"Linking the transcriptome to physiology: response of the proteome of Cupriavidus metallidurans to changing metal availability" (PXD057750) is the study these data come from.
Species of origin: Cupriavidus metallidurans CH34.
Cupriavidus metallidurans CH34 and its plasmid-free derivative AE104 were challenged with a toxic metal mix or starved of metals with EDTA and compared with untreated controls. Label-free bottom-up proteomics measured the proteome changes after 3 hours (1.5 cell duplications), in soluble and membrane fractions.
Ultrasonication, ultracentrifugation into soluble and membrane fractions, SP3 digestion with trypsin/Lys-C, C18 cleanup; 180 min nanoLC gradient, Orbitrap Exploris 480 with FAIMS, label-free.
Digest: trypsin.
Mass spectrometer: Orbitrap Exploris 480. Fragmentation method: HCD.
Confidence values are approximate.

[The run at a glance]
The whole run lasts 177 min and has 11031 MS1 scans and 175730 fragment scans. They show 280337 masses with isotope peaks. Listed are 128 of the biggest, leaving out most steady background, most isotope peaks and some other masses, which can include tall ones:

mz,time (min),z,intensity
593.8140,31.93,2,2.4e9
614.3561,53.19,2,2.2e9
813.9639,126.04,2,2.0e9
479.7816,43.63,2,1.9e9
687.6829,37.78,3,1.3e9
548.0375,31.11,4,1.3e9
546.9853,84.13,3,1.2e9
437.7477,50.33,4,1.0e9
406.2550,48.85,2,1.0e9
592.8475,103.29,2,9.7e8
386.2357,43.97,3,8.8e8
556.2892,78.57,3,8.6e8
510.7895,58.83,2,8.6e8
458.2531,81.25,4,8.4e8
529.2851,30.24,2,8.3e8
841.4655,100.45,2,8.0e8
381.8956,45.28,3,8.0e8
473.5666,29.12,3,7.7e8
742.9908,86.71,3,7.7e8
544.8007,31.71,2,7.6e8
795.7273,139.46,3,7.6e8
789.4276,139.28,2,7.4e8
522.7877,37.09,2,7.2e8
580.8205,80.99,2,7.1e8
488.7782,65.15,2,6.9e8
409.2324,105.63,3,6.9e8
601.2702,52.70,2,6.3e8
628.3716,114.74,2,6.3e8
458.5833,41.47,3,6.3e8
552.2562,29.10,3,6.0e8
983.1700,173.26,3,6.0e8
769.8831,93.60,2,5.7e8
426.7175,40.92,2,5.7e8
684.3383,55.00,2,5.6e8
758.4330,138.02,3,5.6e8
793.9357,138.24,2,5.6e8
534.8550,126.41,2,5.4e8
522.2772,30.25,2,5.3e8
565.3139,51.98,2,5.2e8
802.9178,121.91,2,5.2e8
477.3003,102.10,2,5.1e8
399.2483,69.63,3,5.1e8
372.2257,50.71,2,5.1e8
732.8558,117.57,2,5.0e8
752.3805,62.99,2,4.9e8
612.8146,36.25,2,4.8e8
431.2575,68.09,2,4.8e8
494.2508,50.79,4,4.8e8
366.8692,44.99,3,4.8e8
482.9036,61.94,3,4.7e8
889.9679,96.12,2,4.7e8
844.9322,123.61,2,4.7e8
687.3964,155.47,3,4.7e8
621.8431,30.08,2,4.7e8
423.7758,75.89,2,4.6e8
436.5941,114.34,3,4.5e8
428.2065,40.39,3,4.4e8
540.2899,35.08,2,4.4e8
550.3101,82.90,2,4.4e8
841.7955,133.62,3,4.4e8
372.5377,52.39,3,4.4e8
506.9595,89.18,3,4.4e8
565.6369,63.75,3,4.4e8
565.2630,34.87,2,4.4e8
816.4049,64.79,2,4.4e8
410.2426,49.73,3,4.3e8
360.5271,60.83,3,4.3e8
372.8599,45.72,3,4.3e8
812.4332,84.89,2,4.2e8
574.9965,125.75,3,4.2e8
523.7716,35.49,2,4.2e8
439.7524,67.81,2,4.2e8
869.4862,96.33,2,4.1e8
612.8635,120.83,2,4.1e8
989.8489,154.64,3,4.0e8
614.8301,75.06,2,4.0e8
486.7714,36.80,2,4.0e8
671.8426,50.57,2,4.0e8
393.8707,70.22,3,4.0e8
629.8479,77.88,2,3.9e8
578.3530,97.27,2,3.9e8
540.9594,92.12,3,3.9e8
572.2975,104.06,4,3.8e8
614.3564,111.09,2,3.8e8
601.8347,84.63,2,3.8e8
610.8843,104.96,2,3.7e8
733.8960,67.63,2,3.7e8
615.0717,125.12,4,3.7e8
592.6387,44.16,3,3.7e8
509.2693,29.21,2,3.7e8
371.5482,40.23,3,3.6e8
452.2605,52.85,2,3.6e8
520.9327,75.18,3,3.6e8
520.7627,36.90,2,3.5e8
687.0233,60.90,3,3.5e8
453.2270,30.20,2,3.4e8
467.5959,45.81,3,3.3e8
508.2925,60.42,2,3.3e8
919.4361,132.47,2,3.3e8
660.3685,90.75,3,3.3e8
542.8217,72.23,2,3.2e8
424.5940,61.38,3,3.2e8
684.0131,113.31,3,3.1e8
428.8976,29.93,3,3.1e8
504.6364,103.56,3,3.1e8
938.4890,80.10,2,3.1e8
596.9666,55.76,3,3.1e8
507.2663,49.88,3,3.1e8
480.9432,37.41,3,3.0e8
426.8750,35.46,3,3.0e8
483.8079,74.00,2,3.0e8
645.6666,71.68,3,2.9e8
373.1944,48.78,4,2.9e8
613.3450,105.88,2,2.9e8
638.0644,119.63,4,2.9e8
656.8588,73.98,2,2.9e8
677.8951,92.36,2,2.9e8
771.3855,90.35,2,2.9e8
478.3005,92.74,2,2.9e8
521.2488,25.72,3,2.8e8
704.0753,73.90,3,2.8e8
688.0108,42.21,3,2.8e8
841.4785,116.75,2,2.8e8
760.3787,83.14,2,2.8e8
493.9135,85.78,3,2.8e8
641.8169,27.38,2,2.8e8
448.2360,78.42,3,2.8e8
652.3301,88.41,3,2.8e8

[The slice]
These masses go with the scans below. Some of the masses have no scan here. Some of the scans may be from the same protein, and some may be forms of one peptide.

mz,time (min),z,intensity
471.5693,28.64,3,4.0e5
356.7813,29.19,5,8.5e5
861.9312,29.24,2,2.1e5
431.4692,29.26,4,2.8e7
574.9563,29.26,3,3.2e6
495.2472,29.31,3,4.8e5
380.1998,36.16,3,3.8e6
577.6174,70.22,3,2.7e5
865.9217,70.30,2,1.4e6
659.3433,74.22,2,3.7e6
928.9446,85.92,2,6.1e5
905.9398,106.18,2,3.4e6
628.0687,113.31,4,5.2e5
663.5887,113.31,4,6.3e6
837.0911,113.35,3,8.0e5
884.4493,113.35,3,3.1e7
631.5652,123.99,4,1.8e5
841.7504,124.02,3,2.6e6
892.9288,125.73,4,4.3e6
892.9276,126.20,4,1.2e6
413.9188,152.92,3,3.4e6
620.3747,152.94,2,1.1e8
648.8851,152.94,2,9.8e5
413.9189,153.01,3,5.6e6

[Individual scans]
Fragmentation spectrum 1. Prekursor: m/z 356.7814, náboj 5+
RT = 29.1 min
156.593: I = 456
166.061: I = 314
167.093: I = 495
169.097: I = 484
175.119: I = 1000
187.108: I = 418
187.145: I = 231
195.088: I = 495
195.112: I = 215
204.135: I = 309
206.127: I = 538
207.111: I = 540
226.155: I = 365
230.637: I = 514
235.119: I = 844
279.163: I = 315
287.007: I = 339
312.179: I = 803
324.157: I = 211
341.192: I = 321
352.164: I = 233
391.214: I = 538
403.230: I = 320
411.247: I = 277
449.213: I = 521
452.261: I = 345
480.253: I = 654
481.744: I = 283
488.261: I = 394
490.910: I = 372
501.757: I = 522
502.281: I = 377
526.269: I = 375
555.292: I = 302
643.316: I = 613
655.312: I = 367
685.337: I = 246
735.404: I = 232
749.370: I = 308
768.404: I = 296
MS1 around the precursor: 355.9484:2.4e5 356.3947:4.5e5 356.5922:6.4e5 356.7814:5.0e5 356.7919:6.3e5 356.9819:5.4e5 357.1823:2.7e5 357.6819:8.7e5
Suggested sequence: AAPATDKYH(+57.02)IEDVHR
Probability correct: 40%
Runners-up: (+57.02)-AAPATDKYHIEDVHR - 20%; AAPATDK(+57.02)YHIEDVHR - 15%; another sequence or form - 25%
Annotation for the leading candidate: y1 (175.119), y2 (312.179), y3++ (206.127), y2++ (156.593), y4 (526.269), y5 (655.312), y6 (768.404), y7++ (481.744), y3 (411.247), internal DVH (352.164)

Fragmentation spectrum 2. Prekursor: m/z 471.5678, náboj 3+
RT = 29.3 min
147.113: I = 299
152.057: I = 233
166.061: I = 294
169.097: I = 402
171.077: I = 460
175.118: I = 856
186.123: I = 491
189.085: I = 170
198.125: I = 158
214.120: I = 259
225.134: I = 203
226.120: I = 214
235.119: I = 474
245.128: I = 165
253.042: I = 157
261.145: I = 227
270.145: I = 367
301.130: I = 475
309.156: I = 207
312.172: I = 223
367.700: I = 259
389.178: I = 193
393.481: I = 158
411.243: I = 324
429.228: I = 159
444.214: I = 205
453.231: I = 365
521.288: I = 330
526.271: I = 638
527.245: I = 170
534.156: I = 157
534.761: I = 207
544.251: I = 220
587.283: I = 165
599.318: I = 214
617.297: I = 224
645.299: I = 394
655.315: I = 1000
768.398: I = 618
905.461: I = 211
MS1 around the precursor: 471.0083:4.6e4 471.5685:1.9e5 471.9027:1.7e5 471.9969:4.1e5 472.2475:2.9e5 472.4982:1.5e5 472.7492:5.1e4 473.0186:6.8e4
Suggested sequence: TDKYHIEDVHR
Probability correct: 99%
Annotation: y5 (655.315), y1 (175.118), y4 (526.271), y6 (768.398), internal YH (301.130), b5 (645.299), y7++ (453.231), y3 (411.243), a5 (617.297), y2 (312.172), internal DKYH (544.251), y7 (905.461), y8++ (534.761), b7++ (444.214), a2 (189.085)

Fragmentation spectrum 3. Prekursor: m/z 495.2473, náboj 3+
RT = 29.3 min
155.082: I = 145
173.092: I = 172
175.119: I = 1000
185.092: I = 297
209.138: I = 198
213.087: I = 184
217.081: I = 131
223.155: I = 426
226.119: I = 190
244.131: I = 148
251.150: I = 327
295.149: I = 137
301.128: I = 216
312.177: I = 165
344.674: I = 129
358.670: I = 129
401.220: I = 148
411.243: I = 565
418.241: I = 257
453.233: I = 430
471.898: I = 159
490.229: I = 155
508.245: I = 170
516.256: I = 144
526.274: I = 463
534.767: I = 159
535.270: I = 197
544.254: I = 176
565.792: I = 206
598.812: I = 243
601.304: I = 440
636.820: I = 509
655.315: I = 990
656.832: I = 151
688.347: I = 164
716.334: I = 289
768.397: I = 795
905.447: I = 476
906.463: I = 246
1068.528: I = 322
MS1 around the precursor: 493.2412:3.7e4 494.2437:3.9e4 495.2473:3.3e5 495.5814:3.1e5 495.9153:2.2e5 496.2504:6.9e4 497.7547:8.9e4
Compared with scan 2, this peptide measures about 71.04 Da heavier. Shared peaks include scan 2's y2, y3, y4, y5, y6, y7, y7++ and y8++. Shifted by that mass: scan 2's b5 to 716.334 (b6 here).
Suggested sequence: ATDKYHIEDVHR
Probability correct: 99%
Annotation: y1 (175.119), y5 (655.315), y6 (768.397), y3 (411.243), y7 (905.447), y4 (526.274), y7++ (453.233), internal HI-CO (223.155), internal HI (251.150), y8 (1068.528), b6 (716.334), y9++ (598.812), internal YH (301.128), y8++ isotope (535.270), internal DKYH (544.254), b2 (173.092), y2 (312.177), y8++ (534.767), b2-H2O (155.082), y2-NH3 (295.149), internal TD (217.081), b6++ (358.670)

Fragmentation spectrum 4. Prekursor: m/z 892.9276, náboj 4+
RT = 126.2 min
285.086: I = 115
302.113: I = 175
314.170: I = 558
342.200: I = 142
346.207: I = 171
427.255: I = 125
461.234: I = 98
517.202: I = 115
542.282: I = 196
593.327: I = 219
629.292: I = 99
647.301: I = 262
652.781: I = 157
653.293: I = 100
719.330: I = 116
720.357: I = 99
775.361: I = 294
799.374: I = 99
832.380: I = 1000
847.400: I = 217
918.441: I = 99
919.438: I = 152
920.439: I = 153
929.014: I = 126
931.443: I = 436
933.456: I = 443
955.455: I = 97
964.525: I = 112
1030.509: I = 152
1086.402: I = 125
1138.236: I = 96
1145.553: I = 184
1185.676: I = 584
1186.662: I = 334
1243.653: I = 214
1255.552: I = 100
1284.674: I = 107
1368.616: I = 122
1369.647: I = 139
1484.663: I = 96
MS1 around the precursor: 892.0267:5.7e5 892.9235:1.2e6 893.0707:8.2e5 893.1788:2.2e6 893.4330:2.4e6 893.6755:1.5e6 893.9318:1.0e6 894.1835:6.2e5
Suggested sequence: AELLDLSC(+57.02)GNVHSGTLGNAISQWDVVGGAGEDAQK
Probability correct: 90%
Annotation: y9 (832.380), b3 (314.170), y10 (931.443), y8 (775.361), y6 (647.301), b5 (542.282), y12 (1145.553), internal WD (302.113), y3 (346.207), y11 (1030.509), internal LLD (342.200), b4 (427.255), internal SQWD (517.202), y6-H2O (629.292), y4 (461.234), b19++ (955.455)

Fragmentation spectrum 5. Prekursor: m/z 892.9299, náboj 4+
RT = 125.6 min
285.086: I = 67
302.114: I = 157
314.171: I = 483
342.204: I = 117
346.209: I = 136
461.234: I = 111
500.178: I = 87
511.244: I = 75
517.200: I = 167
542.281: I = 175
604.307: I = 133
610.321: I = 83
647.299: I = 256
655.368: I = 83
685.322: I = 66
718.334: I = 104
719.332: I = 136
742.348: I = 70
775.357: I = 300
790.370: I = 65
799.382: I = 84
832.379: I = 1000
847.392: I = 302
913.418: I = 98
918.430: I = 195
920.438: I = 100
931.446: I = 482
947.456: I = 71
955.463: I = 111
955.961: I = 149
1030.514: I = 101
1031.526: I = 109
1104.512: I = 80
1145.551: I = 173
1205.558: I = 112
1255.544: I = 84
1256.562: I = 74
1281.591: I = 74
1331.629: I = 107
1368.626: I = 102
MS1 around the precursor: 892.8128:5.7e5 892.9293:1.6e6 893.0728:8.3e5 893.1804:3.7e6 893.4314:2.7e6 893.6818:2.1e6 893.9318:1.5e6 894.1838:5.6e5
Same precursor as scan 4. Shared peaks include that scan's y3, y4, y6, y8, y9, y10, y11 and y12.
Suggested sequence: AELLDLSC(+57.02)GNVHSGTLGNAISQWDVVGGAGEDAQK
Probability correct: 90%
Annotation: y9 (832.379), b3 (314.171), y10 (931.446), y8 (775.357), y6 (647.299), b5 (542.281), y12 (1145.551), internal SQWD (517.200), internal WD (302.114), b19++ isotope (955.961), y3 (346.209), internal LLD (342.204), b19++ (955.463), y4 (461.234), y11 isotope (1031.526), y13 (1331.629), y7 (718.334), y11 (1030.514), b6 (655.368)

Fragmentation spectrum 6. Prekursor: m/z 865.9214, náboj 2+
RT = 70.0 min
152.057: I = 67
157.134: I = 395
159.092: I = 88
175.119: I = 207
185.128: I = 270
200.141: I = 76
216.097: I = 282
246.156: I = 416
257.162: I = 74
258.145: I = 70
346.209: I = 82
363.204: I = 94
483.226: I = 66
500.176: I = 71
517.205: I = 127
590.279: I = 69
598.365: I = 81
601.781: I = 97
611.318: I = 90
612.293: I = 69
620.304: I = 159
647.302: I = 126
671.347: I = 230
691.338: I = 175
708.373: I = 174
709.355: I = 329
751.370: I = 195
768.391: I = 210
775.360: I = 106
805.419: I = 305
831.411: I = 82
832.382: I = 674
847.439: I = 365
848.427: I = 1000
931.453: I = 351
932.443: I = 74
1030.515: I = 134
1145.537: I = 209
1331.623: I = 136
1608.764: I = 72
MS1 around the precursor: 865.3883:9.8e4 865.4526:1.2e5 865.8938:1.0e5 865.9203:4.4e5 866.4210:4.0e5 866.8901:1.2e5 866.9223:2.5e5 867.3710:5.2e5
Compared with scan 4, the neutral mass is about 1837.85 Da lighter. Recurring here: scan 4's y3, y6, y8, y9, y10, y11 and y12.
Suggested sequence: AISQWDVVGGAGEDAQK
Probability correct: 99%
Annotation: y9 (832.382), a2 (157.134), y10 (931.453), b2 (185.128), y12 (1145.537), y13 (1331.623), y11 (1030.515), internal SQWD (517.205), y6 (647.302), y8 (775.360), W immonium (159.092), y3 (346.209), y2-H2O (257.162), y2-NH3 (258.145), y5 (590.279)

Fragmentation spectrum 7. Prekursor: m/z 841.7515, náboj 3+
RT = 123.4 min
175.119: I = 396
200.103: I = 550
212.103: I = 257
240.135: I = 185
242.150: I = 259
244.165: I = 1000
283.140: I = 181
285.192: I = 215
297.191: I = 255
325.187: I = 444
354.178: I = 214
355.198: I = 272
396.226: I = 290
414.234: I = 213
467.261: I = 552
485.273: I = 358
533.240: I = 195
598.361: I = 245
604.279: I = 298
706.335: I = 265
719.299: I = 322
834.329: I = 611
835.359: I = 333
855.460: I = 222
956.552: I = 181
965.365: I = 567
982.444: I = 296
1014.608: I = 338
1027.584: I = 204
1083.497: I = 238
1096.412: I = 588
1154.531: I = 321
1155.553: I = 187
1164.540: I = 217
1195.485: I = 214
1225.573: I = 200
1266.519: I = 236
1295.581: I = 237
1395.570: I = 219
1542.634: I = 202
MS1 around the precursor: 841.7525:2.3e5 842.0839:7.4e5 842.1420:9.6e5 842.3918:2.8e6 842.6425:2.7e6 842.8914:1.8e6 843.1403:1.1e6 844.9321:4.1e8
Suggested sequence: AAPGGIPTTVAFSQAATFESLDTDR
Probability correct: 90%
Annotation: b6 (467.261), internal PGGI (325.187), y1 (175.119), y10 (1154.531), y11-H2O++ (604.279), y8 (982.444), y6 (706.335), internal PGG (212.103), y9 (1083.497), b5 (354.178), y11 (1225.573), y9-H2O++ (533.240), b3 (240.135), internal APGG (283.140)

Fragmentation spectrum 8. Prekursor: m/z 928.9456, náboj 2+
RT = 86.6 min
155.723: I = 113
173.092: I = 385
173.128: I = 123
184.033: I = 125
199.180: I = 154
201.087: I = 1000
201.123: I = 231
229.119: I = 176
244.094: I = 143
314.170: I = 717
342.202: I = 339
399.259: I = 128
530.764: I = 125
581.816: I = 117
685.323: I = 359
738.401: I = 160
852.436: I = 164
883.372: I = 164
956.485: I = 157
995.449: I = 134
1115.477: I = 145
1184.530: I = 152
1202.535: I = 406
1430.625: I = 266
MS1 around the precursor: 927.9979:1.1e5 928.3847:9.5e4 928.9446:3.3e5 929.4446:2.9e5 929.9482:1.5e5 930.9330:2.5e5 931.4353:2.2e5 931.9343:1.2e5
Suggested sequence: AELLDLSC(+57.02)GNVHSGTLGN
Probability correct: 90%
Annotation: b2 (201.087), b3 (314.170), a2 (173.092), y7 (685.323), internal LLD (342.202), y14 (1430.625), internal LS (201.123), internal LD (229.119), y11 (1115.477), internal LS-CO (173.128)

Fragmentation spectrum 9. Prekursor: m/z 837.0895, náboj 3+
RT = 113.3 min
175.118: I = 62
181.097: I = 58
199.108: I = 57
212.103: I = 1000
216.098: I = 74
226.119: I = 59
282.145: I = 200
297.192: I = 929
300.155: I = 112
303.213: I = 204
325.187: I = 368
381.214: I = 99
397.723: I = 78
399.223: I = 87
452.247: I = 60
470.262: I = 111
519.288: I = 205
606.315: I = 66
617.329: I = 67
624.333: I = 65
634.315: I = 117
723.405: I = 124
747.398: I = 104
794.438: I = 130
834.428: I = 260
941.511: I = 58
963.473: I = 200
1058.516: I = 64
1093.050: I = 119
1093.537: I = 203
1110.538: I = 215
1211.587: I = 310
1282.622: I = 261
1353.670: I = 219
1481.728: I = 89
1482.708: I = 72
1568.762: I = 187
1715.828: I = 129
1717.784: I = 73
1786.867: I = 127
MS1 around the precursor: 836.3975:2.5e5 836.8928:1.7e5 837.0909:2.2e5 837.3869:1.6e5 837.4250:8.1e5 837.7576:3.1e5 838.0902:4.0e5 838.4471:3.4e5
Suggested sequence: PGGIPTTVAFSQAATFESLDTDRK
Probability correct: 99%
Annotation: b3 (212.103), a4 (297.192), b4 (325.187), y10 (1211.587), y11 (1282.622), y7 (834.428), y12 (1353.670), y9 (1110.538), y4 (519.288), y2 (303.213), internal PTT-H2O (282.145), y8 (963.473), y14 (1568.762), b9 (794.438), y15 (1715.828), y16 (1786.867), b8 (723.405), y20++ (1093.050), y5 (634.315), internal PTT (300.155), internal PTTVA (470.262), y6 (747.398), y13 (1481.728), internal PTTV (399.223), internal SQ (216.098), internal PTTVAF (617.329), b7-H2O (606.315), b7 (624.333), b10 (941.511), internal PT-H2O (181.097), internal PT (199.108)

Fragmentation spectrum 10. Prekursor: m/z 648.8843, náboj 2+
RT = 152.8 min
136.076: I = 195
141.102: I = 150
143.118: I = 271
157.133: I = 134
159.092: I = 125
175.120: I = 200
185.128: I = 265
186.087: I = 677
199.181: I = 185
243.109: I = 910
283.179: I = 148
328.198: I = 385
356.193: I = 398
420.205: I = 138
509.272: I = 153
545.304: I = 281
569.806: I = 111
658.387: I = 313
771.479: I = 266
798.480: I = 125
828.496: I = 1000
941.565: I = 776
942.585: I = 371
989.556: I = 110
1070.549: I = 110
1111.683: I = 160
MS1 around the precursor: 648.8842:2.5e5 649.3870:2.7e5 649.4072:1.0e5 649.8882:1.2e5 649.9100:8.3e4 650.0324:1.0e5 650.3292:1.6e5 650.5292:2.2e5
Suggested sequence: (+57.02)-AGGILGILGELAR
Probability correct: 70%
Runners-up: another sequence or form - 30%
Annotation: y8 (828.496), b3 (243.109), b2 (186.087), b4 (356.193), a4 (328.198), y6 (658.387), y5 (545.304), y7 (771.479), internal LA (185.128), y1 (175.120), y11 (1111.683), internal LA-CO (157.133)

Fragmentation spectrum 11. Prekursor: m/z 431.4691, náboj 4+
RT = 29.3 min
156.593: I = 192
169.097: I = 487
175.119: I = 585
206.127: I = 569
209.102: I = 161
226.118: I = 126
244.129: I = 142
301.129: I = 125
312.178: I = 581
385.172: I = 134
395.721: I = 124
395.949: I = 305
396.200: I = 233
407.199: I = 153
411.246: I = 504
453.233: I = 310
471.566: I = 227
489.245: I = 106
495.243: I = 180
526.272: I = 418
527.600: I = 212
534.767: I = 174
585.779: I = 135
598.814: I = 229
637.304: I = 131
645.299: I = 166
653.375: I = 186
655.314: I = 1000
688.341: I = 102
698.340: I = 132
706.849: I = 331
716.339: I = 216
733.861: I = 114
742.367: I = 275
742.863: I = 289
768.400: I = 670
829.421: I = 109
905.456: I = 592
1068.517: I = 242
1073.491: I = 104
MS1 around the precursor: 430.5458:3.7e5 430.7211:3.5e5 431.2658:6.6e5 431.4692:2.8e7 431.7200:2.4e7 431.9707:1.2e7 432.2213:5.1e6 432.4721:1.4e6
Against scan 3, the neutral mass is about 239.13 Da heavier. Shared peaks include that scan's y3, y4, y5, y6, y7, y7++, y8 and y9++.
Suggested sequence: AAPATDKYHIEDVHR
Probability correct: 99%
Annotation: y5 (655.314), y6 (768.400), y7 (905.456), y1 (175.119), y2 (312.178), y3++ (206.127), y3 (411.246), internal AP (169.097), y4 (526.272), y11++ (706.849), y7++ (453.233), y13++++ (395.949), y12++ isotope (742.863), y12++ (742.367), y8 (1068.517), y13++++ isotope (396.200), y9++ (598.814), y11+++ (471.566), y13+++ (527.600), y2++ (156.593), y12+++ (495.243), internal DK (244.129), internal PATD (385.172), y11-NH3++ (698.340), y5-H2O (637.304), internal YH (301.129), y12-NH3++ (733.861)

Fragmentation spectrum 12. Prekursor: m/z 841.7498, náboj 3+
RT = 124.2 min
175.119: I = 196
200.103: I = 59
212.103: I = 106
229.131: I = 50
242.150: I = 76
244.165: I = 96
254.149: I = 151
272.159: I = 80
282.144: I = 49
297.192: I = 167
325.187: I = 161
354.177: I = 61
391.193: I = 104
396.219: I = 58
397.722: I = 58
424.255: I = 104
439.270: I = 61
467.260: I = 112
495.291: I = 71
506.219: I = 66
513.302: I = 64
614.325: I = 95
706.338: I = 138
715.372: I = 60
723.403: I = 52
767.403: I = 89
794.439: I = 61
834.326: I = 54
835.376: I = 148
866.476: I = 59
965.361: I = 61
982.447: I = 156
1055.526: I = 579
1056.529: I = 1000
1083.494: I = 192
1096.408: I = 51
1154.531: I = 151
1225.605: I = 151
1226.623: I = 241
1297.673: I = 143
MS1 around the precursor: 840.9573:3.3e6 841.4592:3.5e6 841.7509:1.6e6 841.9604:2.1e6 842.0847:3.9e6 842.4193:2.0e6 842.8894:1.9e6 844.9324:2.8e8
Same precursor as scan 7. Recurring here: scan 7's b5, b6, y1, y6, y8, y9 and y10.
Suggested sequence: AAPGGIPTTVAFSQAATFESLDTDR
Probability correct: 90%
Annotation: y1 (175.119), y9 (1083.494), internal PGGI (325.187), y8 (982.447), y10 (1154.531), y7 (835.376), y6 (706.338), b6 (467.260), internal PGG (212.103), y3 (391.193), y4 (506.219), b5 (354.177)
Probable co-eluting peptide: ASLLAGLPGWTPVQDR (2+, m/z 840.95): b3 (272.159), b6 (513.302), y5 (614.325), y6 (715.372), y9 (1055.526)

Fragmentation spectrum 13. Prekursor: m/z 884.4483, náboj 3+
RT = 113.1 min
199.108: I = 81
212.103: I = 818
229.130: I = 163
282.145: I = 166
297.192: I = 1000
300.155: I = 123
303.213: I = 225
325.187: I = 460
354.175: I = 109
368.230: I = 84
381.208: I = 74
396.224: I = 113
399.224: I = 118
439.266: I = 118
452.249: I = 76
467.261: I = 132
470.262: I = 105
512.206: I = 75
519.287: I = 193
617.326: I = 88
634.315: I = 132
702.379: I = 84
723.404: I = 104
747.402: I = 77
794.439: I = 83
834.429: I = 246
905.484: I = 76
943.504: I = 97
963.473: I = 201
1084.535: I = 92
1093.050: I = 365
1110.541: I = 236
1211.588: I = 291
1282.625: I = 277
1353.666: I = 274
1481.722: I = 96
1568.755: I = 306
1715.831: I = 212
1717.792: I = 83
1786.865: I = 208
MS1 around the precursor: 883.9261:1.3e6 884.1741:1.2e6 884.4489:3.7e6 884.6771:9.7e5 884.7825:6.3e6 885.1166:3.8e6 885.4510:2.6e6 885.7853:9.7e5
Relative to scan 7, the neutral mass is about 128.09 Da heavier. The peaks in common include scan 7's b5 and b6. Moved by the same mass: scan 7's y1 to 303.213 (y2 here), y6 to 834.429 (y7 here), y8 to 1110.541 (y9 here), y9 to 1211.588 (y10 here), y10 to 1282.625 (y11 here).
Suggested sequence: AAPGGIPTTVAFSQAATFESLDTDRK
Probability correct: 99%
Annotation: internal PGG (212.103), internal PGGI (325.187), y20++ (1093.050), y14 (1568.755), y10 (1211.588), y11 (1282.625), y12 (1353.666), y7 (834.429), y9 (1110.541), y2 (303.213), y15 (1715.831), y16 (1786.865), y8 (963.473), y4 (519.287), internal PTT-H2O (282.145), b6 (467.261), y5 (634.315), internal PTT (300.155), a6 (439.266), internal PTTV (399.224), b5 (354.175), internal PTTVA (470.262), y13 (1481.722), y20-NH3++ (1084.535), internal PTTVAF (617.326), internal PT (199.108), y6 (747.402)

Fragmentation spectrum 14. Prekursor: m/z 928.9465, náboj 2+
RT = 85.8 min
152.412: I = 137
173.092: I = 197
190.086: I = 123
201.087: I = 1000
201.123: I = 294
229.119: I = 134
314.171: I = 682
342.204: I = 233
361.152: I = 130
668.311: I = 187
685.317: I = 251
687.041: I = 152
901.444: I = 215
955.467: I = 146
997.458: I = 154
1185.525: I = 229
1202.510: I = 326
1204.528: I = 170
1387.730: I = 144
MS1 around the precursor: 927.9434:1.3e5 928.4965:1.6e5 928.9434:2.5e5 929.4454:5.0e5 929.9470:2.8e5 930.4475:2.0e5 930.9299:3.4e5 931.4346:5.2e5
The same precursor as scan 8. The peaks in common include scan 8's b2, b3 and y7.
Suggested sequence: AELLDLSC(+57.02)GNVHSGTLGN
Probability correct: 90%
Annotation: b2 (201.087), b3 (314.171), y12 (1202.510), internal LS (201.123), y7 (685.317), internal LLD (342.204), a2 (173.092), y7-NH3 (668.311), y10 (955.467), internal LD (229.119), internal LSC(+57.02) (361.152), y2 (190.086)

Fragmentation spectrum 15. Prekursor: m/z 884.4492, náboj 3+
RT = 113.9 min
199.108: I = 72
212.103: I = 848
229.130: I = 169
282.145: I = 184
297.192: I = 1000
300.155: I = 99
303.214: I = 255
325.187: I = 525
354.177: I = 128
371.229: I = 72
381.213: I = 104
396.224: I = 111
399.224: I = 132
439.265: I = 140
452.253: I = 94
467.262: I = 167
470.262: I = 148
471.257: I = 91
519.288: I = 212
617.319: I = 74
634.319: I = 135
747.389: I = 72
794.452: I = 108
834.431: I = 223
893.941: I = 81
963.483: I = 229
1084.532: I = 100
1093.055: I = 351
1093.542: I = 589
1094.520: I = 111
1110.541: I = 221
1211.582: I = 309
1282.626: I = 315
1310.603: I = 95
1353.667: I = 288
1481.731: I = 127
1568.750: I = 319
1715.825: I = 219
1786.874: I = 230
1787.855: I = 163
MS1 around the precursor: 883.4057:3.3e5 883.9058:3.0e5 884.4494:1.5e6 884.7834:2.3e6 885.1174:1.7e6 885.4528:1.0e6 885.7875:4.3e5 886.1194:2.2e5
Same precursor as scan 13. The peaks in common include scan 13's y10, y11, y12, y13, y14, y15, y16 and y20++.
Suggested sequence: AAPGGIPTTVAFSQAATFESLDTDRK
Probability correct: 99%
Annotation: internal PGG (212.103), internal PGGI (325.187), y20++ (1093.055), y14 (1568.750), y11 (1282.626), y10 (1211.582), y12 (1353.667), y2 (303.214), y16 (1786.874), y8 (963.483), y7 (834.431), y9 (1110.541), y15 (1715.825), y4 (519.288), internal PTT-H2O (282.145), b6 (467.262), internal PTTVA (470.262), a6 (439.265), y5 (634.319), internal PTTV (399.224), b5 (354.177), y13 (1481.731), y20-NH3++ (1084.532), internal PTT (300.155), y16++ (893.941), internal PT (199.108), y6 (747.389)

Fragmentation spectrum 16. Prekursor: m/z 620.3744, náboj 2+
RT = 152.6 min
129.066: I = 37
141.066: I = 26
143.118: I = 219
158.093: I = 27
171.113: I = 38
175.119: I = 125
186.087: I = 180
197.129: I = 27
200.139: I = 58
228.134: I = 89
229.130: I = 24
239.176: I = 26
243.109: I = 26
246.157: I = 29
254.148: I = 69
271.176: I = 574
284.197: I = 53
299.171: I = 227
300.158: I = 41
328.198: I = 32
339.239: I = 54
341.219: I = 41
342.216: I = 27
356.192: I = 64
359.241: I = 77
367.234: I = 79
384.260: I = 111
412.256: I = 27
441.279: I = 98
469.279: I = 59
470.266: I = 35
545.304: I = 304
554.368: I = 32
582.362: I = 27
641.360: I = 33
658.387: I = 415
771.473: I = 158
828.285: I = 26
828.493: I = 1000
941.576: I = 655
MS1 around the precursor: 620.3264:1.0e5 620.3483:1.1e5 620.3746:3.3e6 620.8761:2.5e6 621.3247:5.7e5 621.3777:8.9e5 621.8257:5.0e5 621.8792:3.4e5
Suggested sequence: AGGILGILGELAR
Probability correct: 99%
Annotation: y8 (828.493), y9 (941.576), a4 (271.176), y6 (658.387), y5 (545.304), b4 (299.171), internal GI-CO (143.118), b3 (186.087), y7 (771.473), y1 (175.119), a5 (384.260), a6 (441.279), internal GGI (228.134), y3 (359.241), b6 (469.279), internal GIL (284.197), internal GGIL (341.219), internal LGE (300.158), internal GI (171.113), b2 (129.066), y6-NH3 (641.360), a7 (554.368), y2 (246.157), b7 (582.362), a3 (158.093), y3-NH3 (342.216), b5 (412.256), y2-NH3 (229.130)

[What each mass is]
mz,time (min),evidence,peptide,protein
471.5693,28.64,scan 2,TDKYHIEDVHR,ilvD
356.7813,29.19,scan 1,AAPATDKYH(+57.02)IEDVHR (only a guess),"ilvD, if the peptide is right"
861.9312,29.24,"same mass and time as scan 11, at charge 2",AAPATDKYHIEDVHR,ilvD
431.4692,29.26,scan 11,AAPATDKYHIEDVHR,ilvD
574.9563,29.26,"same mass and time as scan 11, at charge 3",AAPATDKYHIEDVHR,ilvD
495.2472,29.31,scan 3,ATDKYHIEDVHR,ilvD
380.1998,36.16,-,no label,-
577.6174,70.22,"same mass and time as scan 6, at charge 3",AISQWDVVGGAGEDAQK,ilvD
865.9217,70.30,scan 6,AISQWDVVGGAGEDAQK,ilvD
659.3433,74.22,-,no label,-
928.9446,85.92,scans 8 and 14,AELLDLSC(+57.02)GNVHSGTLGN,ilvD
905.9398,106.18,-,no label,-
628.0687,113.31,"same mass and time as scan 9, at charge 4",PGGIPTTVAFSQAATFESLDTDRK,ilvD
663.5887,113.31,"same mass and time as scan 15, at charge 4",AAPGGIPTTVAFSQAATFESLDTDRK,ilvD
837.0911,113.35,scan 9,PGGIPTTVAFSQAATFESLDTDRK,ilvD
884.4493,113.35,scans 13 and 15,AAPGGIPTTVAFSQAATFESLDTDRK,ilvD
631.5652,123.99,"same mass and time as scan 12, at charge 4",AAPGGIPTTVAFSQAATFESLDTDR,ilvD
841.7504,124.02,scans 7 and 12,AAPGGIPTTVAFSQAATFESLDTDR,ilvD
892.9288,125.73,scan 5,AELLDLSC(+57.02)GNVHSGTLGNAISQWDVVGGAGEDAQK,ilvD
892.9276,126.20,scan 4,AELLDLSC(+57.02)GNVHSGTLGNAISQWDVVGGAGEDAQK,ilvD
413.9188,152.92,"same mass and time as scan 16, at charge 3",AGGILGILGELAR,ilvD
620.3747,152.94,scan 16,AGGILGILGELAR,ilvD
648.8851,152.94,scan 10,(+57.02)-AGGILGILGELAR (uncertain),"ilvD, if the peptide is right"
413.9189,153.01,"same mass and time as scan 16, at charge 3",AGGILGILGELAR,ilvD

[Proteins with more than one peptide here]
- Scans 2, 3, 4, 5, 6, 7, 8, 9, 11, 12, 13, 14, 15 and 16: 10 peptides of Dihydroxy-acid dehydratase (ilvD, Q1LEH9). These scans cover residues 317-379 and 383-408 of its 620 residues. Scans 1 and 10 may belong here too.